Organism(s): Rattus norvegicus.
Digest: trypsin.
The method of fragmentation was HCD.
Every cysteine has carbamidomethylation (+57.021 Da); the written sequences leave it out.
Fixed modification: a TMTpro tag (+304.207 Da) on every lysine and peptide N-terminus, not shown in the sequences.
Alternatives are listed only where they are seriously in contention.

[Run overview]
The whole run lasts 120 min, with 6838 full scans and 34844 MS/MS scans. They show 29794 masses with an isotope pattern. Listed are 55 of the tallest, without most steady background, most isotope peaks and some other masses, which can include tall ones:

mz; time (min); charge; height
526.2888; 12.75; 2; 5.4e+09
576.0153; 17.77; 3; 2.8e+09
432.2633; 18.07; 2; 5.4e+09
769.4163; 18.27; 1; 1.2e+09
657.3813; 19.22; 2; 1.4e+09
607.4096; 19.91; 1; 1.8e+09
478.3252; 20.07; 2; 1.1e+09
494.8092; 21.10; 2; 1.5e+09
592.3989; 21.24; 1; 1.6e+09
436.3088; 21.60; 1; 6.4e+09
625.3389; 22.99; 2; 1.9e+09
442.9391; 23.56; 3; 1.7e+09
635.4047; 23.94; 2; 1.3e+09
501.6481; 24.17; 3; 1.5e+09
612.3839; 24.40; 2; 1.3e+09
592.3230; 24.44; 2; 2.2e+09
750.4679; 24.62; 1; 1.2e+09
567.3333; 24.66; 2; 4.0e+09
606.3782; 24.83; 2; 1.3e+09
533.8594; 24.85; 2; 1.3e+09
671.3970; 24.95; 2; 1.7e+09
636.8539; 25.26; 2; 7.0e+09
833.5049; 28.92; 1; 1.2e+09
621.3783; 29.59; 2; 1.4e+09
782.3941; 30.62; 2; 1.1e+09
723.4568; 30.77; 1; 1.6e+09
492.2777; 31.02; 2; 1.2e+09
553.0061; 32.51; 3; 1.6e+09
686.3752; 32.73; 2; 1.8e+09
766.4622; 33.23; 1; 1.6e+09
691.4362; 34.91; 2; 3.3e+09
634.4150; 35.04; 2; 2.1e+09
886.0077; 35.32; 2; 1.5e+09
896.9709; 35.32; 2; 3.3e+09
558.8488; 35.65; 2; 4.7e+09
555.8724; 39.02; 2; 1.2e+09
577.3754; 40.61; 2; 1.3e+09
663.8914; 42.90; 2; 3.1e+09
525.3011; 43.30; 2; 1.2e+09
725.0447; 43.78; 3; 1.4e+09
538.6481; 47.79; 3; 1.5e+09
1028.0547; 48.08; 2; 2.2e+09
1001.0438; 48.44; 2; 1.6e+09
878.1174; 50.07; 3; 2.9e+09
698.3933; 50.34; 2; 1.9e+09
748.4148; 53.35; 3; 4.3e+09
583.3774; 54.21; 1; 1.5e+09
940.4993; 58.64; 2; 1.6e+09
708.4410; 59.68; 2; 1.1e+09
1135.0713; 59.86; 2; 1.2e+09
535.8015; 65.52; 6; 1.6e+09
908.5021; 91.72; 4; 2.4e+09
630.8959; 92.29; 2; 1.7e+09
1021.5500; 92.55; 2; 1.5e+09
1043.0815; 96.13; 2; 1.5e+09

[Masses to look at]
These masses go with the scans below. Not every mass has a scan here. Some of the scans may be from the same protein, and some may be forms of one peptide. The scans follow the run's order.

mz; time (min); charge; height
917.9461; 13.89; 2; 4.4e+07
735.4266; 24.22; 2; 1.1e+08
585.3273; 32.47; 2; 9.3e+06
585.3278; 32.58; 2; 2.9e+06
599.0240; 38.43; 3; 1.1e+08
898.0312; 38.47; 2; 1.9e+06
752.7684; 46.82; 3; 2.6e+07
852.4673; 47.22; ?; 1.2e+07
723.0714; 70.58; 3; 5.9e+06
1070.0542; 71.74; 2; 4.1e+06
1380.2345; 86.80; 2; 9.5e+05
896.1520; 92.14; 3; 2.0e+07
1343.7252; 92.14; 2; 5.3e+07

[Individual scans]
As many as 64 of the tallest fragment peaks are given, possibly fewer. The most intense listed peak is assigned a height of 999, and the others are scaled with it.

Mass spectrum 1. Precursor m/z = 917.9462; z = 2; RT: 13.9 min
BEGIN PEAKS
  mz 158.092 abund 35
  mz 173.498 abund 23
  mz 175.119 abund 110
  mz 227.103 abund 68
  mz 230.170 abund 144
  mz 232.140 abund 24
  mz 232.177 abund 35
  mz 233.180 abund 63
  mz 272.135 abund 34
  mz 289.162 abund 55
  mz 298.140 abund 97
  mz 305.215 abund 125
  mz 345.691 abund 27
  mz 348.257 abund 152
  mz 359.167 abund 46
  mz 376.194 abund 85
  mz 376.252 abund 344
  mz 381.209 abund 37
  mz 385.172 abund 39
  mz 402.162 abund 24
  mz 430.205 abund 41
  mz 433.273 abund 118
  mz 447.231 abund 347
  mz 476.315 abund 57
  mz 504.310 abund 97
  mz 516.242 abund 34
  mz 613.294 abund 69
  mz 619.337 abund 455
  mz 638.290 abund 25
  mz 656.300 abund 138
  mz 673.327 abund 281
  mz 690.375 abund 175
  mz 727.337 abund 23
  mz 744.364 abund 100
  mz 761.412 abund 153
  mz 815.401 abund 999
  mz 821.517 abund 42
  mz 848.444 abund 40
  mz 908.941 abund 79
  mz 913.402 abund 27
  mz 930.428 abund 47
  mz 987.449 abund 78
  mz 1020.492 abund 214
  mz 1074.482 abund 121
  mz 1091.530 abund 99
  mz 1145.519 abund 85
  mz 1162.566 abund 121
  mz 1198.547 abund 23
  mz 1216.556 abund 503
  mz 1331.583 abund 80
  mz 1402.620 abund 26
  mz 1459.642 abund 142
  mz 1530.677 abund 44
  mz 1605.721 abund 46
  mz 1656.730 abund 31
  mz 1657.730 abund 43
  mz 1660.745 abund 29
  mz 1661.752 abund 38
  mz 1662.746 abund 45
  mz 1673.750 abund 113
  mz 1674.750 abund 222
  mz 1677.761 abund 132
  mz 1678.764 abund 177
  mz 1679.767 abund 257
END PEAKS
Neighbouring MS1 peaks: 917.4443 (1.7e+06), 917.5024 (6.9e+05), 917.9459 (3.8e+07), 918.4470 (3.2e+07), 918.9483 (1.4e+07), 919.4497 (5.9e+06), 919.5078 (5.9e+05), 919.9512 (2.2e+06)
What each peak is: 158.092 -> y1-NH3, 175.119 -> y1, 227.103 -> int(PE), 232.140 -> y2, 272.135 -> y3-NH3, 289.162 -> y3, 298.140 -> int(APE), 305.215 -> tag ion, 348.257 -> a1, 359.167 -> y4-NH3, 376.194 -> y4, 376.252 -> b1, 385.172 -> int(PEAS), 430.205 -> y5-NH3, 433.273 -> b2, 447.231 -> y5, 476.315 -> a3, 504.310 -> b3, 619.337 -> b4, 656.300 -> y7-NH3, 673.327 -> y7, 690.375 -> b5, 727.337 -> y8-NH3, 744.364 -> y8, 761.412 -> b6, 815.401 -> y9, 848.444 -> b7, 908.941 -> precursor-H2O²⁺, 913.402 -> y10-NH3, 930.428 -> y10, 987.449 -> y11, 1020.492 -> b9, 1074.482 -> y12, 1091.530 -> b10, 1145.519 -> y13, 1162.566 -> b11, 1198.547 -> y14-H2O, 1216.556 -> y14, 1331.583 -> y15, 1402.620 -> y16, 1459.642 -> y17
Putative IDs:
  AGADAASGDAAPEASGGR	99%
Source protein: Inactive phospholipase C-like protein 1 (Plcl1, Q62688)

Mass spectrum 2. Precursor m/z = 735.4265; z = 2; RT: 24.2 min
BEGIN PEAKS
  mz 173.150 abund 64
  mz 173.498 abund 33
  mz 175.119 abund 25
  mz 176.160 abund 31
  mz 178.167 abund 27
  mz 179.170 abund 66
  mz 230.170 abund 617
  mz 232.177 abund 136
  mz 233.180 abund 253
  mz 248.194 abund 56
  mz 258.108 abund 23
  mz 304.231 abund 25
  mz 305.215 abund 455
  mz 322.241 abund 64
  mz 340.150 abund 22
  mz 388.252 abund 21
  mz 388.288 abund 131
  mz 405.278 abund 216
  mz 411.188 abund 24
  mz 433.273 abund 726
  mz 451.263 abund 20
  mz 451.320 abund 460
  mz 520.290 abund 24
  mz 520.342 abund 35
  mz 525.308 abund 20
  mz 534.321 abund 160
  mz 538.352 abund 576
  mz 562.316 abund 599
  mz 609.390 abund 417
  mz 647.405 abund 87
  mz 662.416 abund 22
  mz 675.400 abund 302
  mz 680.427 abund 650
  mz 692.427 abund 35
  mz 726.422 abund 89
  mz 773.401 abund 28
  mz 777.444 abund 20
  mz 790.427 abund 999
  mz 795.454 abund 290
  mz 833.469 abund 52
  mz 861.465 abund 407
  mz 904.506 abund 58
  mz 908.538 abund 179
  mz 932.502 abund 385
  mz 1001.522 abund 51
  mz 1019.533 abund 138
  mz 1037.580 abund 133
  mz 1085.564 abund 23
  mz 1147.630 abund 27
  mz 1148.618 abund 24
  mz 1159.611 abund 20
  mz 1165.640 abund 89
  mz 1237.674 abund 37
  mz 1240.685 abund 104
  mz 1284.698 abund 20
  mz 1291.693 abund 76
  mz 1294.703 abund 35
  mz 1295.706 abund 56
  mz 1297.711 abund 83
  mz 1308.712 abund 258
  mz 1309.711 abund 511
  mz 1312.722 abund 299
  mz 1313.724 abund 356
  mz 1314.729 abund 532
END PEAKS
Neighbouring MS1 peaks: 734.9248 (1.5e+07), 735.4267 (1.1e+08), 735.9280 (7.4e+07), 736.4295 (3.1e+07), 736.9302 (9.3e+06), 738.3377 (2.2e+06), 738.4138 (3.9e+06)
What each peak is: 305.215 -> tag ion, 405.278 -> a1, 433.273 -> b1, 451.320 -> y1, 520.342 -> y2-H2O, 534.321 -> a2, 538.352 -> y2, 562.316 -> b2, 609.390 -> y3, 662.416 -> y4-H2O, 680.427 -> y4, 726.422 -> precursor-H2O²⁺, 773.401 -> b4-NH3, 790.427 -> b4, 833.469 -> a5, 861.465 -> b5, 904.506 -> a6, 908.538 -> y6, 932.502 -> b6, 1001.522 -> b7-H2O, 1019.533 -> b7, 1037.580 -> y7
Putative IDs:
  QEVEAASK	55%
  QVEEAASK	15%
  something unlisted	30%
The order of two neighbouring residues is in doubt.

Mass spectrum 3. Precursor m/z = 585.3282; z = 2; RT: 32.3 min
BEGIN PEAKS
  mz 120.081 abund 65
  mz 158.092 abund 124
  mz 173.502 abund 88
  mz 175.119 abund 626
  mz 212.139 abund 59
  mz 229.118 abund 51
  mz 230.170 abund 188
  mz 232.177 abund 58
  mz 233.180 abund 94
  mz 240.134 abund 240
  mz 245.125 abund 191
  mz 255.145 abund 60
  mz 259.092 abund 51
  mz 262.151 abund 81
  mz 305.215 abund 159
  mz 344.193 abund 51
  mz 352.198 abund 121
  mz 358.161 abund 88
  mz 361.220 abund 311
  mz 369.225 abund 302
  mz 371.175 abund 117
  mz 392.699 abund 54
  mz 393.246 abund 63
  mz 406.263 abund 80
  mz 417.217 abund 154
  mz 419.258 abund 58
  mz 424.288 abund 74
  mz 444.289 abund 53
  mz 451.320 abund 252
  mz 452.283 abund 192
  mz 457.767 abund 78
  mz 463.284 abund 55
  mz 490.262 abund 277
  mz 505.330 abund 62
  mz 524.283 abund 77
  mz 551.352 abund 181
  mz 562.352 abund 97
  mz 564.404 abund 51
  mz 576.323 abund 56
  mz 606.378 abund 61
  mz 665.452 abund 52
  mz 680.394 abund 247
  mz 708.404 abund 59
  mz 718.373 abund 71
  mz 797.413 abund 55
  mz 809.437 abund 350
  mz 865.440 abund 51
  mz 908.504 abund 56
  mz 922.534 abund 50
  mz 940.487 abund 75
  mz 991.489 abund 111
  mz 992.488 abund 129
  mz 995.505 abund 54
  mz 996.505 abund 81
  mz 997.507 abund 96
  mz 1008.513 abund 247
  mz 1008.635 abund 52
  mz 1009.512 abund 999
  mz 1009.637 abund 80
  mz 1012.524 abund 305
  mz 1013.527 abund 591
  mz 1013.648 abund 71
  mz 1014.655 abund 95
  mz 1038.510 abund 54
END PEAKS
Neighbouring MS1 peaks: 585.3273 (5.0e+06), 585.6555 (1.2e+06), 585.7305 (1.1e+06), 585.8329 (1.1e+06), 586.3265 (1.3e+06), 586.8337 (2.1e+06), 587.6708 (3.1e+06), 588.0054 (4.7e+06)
What each peak is: 120.081 -> F immonium, 158.092 -> y1-NH3, 175.119 -> y1, 245.125 -> y2-NH3, 262.151 -> y2, 305.215 -> tag ion, 344.193 -> y3-NH3, 358.161 -> int(VEE), 361.220 -> y3, 424.288 -> a1, 452.283 -> b1, 490.262 -> y4, 551.352 -> b2, 576.323 -> precursor-H2O²⁺, 680.394 -> b3, 718.373 -> y6, 809.437 -> b4, 908.504 -> b5
Putative IDs:
  FVEEVSR	99%
Source protein: Collagen alpha-2(VI) chain (Col6a2, A6JKC0)

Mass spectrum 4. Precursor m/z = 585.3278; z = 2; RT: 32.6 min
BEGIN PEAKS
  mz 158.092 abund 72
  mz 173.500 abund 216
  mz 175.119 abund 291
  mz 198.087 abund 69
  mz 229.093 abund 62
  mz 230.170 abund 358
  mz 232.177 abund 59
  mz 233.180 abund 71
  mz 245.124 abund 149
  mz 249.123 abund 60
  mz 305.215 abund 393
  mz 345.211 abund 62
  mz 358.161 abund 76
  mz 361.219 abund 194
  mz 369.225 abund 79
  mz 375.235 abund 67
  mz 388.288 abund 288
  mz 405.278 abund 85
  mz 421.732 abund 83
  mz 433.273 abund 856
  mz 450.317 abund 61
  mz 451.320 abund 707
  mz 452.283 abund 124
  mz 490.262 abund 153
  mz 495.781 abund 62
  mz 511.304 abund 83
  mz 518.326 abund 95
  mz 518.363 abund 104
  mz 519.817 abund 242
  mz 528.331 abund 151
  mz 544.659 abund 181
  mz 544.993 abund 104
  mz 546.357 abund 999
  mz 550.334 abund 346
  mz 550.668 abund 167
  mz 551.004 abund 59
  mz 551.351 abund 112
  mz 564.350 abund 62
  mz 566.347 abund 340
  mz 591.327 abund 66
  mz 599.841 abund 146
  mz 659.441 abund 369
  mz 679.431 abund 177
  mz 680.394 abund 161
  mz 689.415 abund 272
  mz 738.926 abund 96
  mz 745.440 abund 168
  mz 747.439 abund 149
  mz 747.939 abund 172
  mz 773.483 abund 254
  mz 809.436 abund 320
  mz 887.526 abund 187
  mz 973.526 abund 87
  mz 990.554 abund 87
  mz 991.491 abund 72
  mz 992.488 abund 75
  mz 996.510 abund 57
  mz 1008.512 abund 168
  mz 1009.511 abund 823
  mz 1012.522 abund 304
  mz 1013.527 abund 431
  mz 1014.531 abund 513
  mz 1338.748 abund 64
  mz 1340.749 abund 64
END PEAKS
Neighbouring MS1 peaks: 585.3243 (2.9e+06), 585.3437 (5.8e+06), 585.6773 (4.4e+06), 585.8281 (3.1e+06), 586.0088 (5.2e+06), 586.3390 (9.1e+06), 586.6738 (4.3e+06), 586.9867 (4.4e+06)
Same precursor as scan 3 and at about the same time. Recurring here: scan 3's b1, b2, b3, b4, y1, y3 and y4.
What each peak is: 158.092 -> y1-NH3, 175.119 -> y1, 245.124 -> y2-NH3, 305.215 -> tag ion, 361.219 -> y3, 452.283 -> b1, 490.262 -> y4, 551.351 -> b2, 680.394 -> b3, 809.436 -> b4
Putative IDs:
  FVEEVSR	90%
Source protein: Collagen alpha-2(VI) chain (Col6a2, A6JKC0)

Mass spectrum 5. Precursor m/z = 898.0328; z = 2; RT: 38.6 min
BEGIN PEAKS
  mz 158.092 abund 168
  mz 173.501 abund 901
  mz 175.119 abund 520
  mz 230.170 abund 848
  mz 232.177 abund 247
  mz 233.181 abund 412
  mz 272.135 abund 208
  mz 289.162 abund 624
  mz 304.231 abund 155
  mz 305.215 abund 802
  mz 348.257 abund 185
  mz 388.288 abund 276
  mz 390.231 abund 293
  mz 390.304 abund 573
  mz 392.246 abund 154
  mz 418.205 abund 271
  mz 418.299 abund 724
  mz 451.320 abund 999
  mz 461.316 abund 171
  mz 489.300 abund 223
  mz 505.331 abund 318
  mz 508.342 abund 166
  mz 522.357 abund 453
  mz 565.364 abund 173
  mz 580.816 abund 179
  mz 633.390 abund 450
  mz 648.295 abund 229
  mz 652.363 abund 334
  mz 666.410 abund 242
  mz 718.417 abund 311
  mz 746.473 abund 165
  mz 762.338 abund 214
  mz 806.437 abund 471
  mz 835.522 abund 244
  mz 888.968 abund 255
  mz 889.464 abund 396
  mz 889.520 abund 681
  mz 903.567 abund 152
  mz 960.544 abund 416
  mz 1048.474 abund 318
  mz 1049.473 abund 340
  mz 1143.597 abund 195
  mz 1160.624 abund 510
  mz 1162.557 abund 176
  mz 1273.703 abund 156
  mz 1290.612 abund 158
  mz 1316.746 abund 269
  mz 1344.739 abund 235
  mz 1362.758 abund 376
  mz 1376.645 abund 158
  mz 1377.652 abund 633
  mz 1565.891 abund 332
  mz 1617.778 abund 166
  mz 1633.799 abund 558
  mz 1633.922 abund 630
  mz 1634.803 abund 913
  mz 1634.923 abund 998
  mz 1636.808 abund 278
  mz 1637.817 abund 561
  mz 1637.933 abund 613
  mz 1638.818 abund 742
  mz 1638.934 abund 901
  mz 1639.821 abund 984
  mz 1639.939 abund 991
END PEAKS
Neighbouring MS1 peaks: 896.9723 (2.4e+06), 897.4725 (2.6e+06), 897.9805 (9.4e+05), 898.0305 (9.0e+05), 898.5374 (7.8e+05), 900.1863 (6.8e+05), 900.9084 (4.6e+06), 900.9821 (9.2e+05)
What each peak is: 305.215 -> tag ion, 451.320 -> y1, 461.316 -> b1, 505.331 -> y2-NH3, 522.357 -> y2, 580.816 -> b7²⁺, 718.417 -> b3, 746.473 -> y4-H2O, 835.522 -> y5, 889.520 -> precursor-NH3²⁺, 960.544 -> b5, 1143.597 -> b7-NH3, 1160.624 -> b7, 1273.703 -> b8, 1316.746 -> y9-H2O, 1344.739 -> b9
Putative IDs:
  RQELEAELAK	99%
Source protein: Plectin (Plec, P30427)
Probable co-eluting peptide: LSQIGVENTEENR [z=2] - 175.119 -> y1, 289.162 -> y2, 418.205 -> y3, 633.390 -> b3, 648.295 -> y5, 762.338 -> y6

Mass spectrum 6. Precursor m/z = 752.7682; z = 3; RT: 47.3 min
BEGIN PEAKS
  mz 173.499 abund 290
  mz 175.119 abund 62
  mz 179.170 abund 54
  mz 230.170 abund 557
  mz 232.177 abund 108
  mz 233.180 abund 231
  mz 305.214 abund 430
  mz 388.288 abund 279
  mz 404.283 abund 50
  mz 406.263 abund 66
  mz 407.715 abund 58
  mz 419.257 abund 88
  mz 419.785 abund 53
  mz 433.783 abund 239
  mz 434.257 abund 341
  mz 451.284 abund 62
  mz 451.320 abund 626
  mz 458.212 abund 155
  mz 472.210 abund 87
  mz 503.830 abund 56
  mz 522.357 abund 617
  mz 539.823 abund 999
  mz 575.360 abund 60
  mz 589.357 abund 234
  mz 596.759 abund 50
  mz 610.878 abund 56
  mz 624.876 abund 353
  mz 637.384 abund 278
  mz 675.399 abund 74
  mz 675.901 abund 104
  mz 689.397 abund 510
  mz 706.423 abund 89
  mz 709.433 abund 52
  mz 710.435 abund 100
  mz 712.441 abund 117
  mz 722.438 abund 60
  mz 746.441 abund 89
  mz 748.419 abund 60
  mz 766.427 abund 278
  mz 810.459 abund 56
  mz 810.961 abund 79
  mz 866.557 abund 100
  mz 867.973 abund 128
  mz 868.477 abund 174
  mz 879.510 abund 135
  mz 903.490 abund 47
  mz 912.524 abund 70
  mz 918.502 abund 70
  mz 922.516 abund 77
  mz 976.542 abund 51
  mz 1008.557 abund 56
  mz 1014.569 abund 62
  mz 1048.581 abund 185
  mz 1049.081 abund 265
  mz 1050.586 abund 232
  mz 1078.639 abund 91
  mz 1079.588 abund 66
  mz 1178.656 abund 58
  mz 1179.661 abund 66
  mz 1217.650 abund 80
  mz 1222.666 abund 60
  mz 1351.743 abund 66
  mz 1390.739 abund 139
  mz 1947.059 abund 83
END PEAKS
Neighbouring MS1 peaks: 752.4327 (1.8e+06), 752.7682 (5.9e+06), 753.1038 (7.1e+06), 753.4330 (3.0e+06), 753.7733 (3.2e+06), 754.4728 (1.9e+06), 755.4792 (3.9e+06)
What each peak is: 305.214 -> tag ion, 406.263 -> a1, 433.783 -> b2²⁺, 434.257 -> b1, 451.320 -> y1, 522.357 -> y2, 539.823 -> b4²⁺, 589.357 -> b5²⁺, 624.876 -> b6²⁺, 637.384 -> y3, 689.397 -> b7²⁺, 748.419 -> y4-H2O, 766.427 -> y4, 810.459 -> b9²⁺, 810.961 -> b9²⁺ M+1, 866.557 -> b2, 867.973 -> b10²⁺, 868.477 -> b10²⁺ M+1, 879.510 -> y5, 903.490 -> b11²⁺, 1008.557 -> y6, 1078.639 -> b4, 1079.588 -> y7, 1178.656 -> y8, 1179.661 -> y8 M+1, 1390.739 -> y10
Putative IDs:
  EKPDVAEIEDAK	99%
Source protein: High mobility group nucleosome-binding domain-containing protein 5 (Hmgn5, B4F777)

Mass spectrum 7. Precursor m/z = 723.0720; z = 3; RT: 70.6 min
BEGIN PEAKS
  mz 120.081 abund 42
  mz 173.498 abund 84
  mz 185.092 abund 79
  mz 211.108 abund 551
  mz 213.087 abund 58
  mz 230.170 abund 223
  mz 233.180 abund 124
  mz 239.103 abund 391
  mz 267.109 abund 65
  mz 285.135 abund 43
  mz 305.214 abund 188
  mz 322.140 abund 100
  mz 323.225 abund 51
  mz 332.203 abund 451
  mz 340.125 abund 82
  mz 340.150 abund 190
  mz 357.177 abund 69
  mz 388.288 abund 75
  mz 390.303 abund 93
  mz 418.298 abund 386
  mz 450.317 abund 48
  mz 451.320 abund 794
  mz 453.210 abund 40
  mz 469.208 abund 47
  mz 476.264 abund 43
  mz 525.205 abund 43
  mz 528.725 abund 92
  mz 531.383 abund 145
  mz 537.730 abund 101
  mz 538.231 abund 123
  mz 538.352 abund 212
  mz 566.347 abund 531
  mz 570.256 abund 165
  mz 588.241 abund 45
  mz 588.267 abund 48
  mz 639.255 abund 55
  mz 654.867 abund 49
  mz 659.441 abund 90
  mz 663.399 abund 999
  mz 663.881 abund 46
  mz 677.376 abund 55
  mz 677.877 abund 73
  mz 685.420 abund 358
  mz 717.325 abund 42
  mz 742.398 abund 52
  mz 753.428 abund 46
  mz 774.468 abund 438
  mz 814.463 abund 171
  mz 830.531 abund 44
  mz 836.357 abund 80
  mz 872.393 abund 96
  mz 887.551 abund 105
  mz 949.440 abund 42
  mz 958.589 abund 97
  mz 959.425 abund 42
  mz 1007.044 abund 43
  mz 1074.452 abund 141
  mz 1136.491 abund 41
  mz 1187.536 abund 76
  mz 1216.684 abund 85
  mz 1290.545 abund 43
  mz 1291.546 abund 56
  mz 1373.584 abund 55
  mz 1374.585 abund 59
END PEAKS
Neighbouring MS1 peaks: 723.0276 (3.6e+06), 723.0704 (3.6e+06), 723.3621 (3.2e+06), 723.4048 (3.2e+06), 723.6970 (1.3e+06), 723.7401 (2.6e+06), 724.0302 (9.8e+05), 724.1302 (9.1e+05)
What each peak is: 120.081 -> F immonium, 305.214 -> tag ion, 357.177 -> int(LQD), 390.303 -> a1, 418.298 -> b1, 451.320 -> y1, 476.264 -> y5²⁺, 531.383 -> b2, 538.352 -> y2, 659.441 -> b3, 677.376 -> b10²⁺, 677.877 -> b10²⁺ M+1, 685.420 -> y3, 774.468 -> b4, 814.463 -> y4, 887.551 -> b5, 958.589 -> b6, 1216.684 -> b9
Putative IDs:
  ILQDIASGNHEFSK	99%
Source protein: NADH-ubiquinone oxidoreductase 75 kDa subunit, mitochondrial (Ndufs1, Q66HF1)

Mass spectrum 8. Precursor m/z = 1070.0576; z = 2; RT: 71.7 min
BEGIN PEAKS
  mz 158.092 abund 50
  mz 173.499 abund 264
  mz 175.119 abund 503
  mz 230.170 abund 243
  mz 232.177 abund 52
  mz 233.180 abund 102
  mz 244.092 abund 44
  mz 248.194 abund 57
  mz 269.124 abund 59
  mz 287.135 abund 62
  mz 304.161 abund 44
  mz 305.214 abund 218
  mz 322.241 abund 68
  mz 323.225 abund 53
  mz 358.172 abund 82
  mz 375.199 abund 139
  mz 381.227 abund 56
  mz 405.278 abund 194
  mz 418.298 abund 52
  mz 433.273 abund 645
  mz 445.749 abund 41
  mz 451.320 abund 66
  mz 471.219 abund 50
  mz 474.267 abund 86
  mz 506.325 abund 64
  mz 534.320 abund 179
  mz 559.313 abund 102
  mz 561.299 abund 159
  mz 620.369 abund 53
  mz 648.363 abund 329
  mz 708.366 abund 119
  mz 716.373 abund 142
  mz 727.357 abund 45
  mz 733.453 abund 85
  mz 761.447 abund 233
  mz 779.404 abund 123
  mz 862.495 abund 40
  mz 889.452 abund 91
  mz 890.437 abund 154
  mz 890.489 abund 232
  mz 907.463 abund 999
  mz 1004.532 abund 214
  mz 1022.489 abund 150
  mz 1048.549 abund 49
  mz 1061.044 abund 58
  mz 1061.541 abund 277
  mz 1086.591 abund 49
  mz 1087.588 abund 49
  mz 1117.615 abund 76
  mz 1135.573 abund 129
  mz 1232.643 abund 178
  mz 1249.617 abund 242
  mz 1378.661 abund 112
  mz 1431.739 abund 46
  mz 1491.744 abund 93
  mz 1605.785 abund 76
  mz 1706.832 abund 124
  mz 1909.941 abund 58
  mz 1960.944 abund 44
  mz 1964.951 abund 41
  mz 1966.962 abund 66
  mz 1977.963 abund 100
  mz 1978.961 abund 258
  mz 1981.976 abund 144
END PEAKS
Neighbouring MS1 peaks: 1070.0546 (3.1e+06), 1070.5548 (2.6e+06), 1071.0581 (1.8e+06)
What each peak is: 158.092 -> y1-NH3, 175.119 -> y1, 244.092 -> int(EN), 287.135 -> y2-NH3, 304.161 -> y2, 305.214 -> tag ion, 358.172 -> y3-NH3, 375.199 -> y3, 405.278 -> a1, 433.273 -> b1, 471.219 -> int(NLEN), 474.267 -> y4, 506.325 -> a2, 534.320 -> b2, 561.299 -> y5, 620.369 -> a3, 648.363 -> b3, 708.366 -> y6, 733.453 -> a4, 761.447 -> b4, 779.404 -> y7, 862.495 -> a5, 889.452 -> y8-H2O, 890.437 -> y8-NH3, 890.489 -> b5, 907.463 -> y8, 1004.532 -> b6, 1022.489 -> y9, 1061.044 -> precursor-H2O²⁺, 1061.541 -> precursor-NH3²⁺, 1117.615 -> b7, 1135.573 -> y10, 1232.643 -> b8, 1249.617 -> y11, 1378.661 -> y12, 1431.739 -> b10, 1491.744 -> y13, 1605.785 -> y14, 1706.832 -> y15
Putative IDs:
  QTNLENLDQAFSVAER	99%
Source protein: Plectin (Plec, P30427)

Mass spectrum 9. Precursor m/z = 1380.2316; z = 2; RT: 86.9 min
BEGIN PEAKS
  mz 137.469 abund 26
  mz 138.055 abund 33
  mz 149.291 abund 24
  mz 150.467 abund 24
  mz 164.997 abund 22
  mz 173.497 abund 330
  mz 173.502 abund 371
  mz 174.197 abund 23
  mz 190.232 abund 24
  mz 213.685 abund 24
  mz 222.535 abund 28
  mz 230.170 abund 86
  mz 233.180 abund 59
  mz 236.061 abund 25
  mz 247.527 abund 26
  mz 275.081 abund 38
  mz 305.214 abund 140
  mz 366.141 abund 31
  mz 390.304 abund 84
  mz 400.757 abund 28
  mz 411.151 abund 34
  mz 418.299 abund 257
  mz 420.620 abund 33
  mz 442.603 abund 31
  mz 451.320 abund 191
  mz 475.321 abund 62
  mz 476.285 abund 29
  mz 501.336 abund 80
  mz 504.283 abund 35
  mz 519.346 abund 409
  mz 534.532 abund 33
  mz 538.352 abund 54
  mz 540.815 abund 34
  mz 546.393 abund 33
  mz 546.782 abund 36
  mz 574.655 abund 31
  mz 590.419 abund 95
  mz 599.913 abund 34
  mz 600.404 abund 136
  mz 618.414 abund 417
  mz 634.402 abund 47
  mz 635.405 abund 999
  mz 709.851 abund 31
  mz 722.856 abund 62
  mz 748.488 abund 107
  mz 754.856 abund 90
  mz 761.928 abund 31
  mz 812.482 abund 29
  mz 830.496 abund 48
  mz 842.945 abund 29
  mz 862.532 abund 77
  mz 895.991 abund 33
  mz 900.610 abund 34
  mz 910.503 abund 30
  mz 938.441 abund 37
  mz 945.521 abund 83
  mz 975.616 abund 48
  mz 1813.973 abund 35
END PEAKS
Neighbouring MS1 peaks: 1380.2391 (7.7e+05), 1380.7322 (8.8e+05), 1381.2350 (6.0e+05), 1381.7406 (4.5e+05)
What each peak is: 275.081 -> int(NC), 305.214 -> tag ion, 390.304 -> a1, 418.299 -> b1, 451.320 -> y1, 501.336 -> b2-H2O, 504.283 -> int(IYLN), 519.346 -> b2, 538.352 -> y2, 590.419 -> a3, 600.404 -> b3-H2O, 618.414 -> b3, 635.405 -> y3, 748.488 -> y4, 812.482 -> b5-H2O, 830.496 -> b5, 862.532 -> y5, 945.521 -> b6, 975.616 -> y6
Putative IDs:
  LTVPDDM[Oxidation]AANCIYLNIPSK	99%
Source protein: N(G),N(G)-dimethylarginine dimethylaminohydrolase 1 (Ddah1, O08557)

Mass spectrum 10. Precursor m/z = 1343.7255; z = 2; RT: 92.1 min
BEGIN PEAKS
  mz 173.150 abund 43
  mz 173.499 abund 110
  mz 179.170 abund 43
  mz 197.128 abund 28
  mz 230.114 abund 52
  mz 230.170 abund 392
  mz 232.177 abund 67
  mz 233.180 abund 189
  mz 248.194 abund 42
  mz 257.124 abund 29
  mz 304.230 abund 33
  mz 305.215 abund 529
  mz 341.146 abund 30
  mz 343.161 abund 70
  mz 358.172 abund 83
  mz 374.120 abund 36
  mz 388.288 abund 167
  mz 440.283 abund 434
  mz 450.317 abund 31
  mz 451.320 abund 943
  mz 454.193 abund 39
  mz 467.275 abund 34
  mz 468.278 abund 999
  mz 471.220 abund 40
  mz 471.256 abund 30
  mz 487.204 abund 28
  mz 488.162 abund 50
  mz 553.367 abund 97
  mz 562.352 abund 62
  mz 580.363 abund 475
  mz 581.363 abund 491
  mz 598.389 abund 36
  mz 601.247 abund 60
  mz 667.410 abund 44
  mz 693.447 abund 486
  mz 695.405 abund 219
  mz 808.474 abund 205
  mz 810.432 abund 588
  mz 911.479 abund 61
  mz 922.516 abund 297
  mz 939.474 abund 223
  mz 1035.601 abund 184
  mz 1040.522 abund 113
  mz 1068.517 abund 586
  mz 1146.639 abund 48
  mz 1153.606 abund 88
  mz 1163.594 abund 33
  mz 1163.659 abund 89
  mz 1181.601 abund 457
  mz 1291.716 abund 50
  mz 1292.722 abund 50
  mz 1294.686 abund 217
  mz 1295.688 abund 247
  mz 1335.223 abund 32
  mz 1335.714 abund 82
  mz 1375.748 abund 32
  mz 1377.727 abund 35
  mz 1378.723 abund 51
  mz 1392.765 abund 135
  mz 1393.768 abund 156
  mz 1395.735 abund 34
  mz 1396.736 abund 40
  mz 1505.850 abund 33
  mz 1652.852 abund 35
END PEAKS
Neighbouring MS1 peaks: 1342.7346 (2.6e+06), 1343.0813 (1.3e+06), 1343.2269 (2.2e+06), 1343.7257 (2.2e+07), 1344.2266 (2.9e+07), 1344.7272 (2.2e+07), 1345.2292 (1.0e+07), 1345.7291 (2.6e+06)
What each peak is: 230.114 -> int(TQ), 257.124 -> int(QQ), 305.215 -> tag ion, 343.161 -> int(LND), 358.172 -> int(TQQ), 374.120 -> int(DEE), 440.283 -> a1, 451.320 -> y1, 468.278 -> b1, 471.220 -> int(QLND), 471.256 -> int(ITQQ), 487.204 -> int(DEEL), 488.162 -> int(NDEE), 553.367 -> a2, 562.352 -> y2-H2O, 580.363 -> y2, 581.363 -> b2, 667.410 -> a3, 693.447 -> y3, 695.405 -> b3, 808.474 -> y4, 810.432 -> b4, 911.479 -> a5, 922.516 -> y5, 939.474 -> b5, 1035.601 -> y6, 1040.522 -> a6, 1068.517 -> b6, 1146.639 -> y7-NH3, 1153.606 -> a7, 1163.594 -> b7-H2O, 1163.659 -> y7, 1181.601 -> b7, 1291.716 -> y8, 1292.722 -> y8 M+1, 1294.686 -> b8, 1295.688 -> b8 M+1, 1335.223 -> precursor-NH3²⁺, 1335.714 -> precursor-NH3²⁺ M+1, 1375.748 -> y9-NH3, 1377.727 -> b9-H2O, 1378.723 -> b9-H2O M+1, 1392.765 -> y9, 1393.768 -> y9 M+1, 1395.735 -> b9, 1396.736 -> b9 M+1, 1505.850 -> y10
Putative IDs:
  YLNDEELITQQLNDLEK	99%
Source protein: SRC kinase signaling inhibitor 1 (Srcin1, Q9QXY2)

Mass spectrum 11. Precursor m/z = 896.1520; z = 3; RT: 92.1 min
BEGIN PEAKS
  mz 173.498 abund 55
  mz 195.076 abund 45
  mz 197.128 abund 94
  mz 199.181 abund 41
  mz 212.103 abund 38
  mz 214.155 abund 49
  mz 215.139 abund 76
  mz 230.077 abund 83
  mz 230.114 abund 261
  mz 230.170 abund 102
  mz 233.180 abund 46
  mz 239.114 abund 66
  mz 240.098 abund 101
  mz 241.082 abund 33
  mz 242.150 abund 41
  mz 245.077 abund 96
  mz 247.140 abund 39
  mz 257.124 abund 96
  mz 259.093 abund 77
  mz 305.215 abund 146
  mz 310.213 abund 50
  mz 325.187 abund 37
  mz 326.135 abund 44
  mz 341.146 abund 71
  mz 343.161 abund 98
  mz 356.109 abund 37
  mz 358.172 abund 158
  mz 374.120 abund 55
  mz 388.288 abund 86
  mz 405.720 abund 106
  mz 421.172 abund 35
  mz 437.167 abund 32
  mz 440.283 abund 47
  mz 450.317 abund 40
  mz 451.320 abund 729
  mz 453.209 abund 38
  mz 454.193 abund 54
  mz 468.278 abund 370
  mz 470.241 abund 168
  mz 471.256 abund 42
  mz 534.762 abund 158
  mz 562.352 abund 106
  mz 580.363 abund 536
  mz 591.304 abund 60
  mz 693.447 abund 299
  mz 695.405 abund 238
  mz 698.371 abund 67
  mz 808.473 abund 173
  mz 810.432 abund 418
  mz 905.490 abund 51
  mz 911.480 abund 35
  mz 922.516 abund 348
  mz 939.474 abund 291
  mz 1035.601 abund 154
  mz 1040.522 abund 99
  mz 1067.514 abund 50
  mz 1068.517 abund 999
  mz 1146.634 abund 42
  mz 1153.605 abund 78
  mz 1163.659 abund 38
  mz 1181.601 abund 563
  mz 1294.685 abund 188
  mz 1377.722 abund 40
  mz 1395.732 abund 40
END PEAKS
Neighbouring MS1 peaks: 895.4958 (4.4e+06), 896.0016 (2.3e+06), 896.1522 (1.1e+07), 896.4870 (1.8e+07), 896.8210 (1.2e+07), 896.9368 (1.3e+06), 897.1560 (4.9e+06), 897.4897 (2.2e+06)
Same neutral mass as scan 10, in a different charge state and at about the same time. The peaks in common include scan 10's b9, y1, y2, y3, y4, y5, y6 and y7.
What each peak is: 197.128 -> int(IT-H2O), 212.103 -> int(TQ-H2O), 214.155 -> int(QL-CO), 215.139 -> int(IT), 230.077 -> int(ND), 230.114 -> int(TQ), 241.082 -> int(EE-H2O), 242.150 -> int(QL), 245.077 -> int(DE), 257.124 -> int(QQ), 259.093 -> int(EE), 305.215 -> tag ion, 343.161 -> int(LND), 356.109 -> int(DEE-H2O), 358.172 -> int(TQQ), 374.120 -> int(DEE), 440.283 -> a1, 451.320 -> y1, 468.278 -> b1, 471.256 -> int(ITQQ), 562.352 -> y2-H2O, 580.363 -> y2, 693.447 -> y3, 695.405 -> b3, 808.473 -> y4, 810.432 -> b4, 905.490 -> y5-NH3, 911.480 -> a5, 922.516 -> y5, 939.474 -> b5, 1035.601 -> y6, 1040.522 -> a6, 1068.517 -> b6, 1146.634 -> y7-NH3, 1153.605 -> a7, 1163.659 -> y7, 1181.601 -> b7, 1294.685 -> b8, 1377.722 -> b9-H2O, 1395.732 -> b9
Putative IDs:
  YLNDEELITQQLNDLEK	99%
Source protein: SRC kinase signaling inhibitor 1 (Srcin1, Q9QXY2)

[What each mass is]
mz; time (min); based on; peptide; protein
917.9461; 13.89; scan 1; AGADAASGDAAPEASGGR; Plcl1
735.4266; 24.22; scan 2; QEVEAASK (uncertain); -
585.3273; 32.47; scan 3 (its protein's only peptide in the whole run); FVEEVSR; Col6a2 (rests on one peptide)
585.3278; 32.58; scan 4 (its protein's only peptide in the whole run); FVEEVSR; Col6a2 (rests on one peptide)
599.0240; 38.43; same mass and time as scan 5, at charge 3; RQELEAELAK; Plec
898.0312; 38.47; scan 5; RQELEAELAK; Plec
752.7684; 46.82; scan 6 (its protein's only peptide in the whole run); EKPDVAEIEDAK; Hmgn5 (rests on one peptide)
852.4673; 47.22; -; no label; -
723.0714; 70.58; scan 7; ILQDIASGNHEFSK; Ndufs1
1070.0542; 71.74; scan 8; QTNLENLDQAFSVAER; Plec
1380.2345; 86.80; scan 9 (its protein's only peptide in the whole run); LTVPDDM[Oxidation]AANCIYLNIPSK; Ddah1 (rests on one peptide)
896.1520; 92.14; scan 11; YLNDEELITQQLNDLEK; Srcin1
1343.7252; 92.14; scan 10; YLNDEELITQQLNDLEK; Srcin1

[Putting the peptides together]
- Scans 5 and 8: 2 peptides of Plectin (Plec, P30427). These scans cover residues 356-371 and 1890-1899 of its 4687 residues.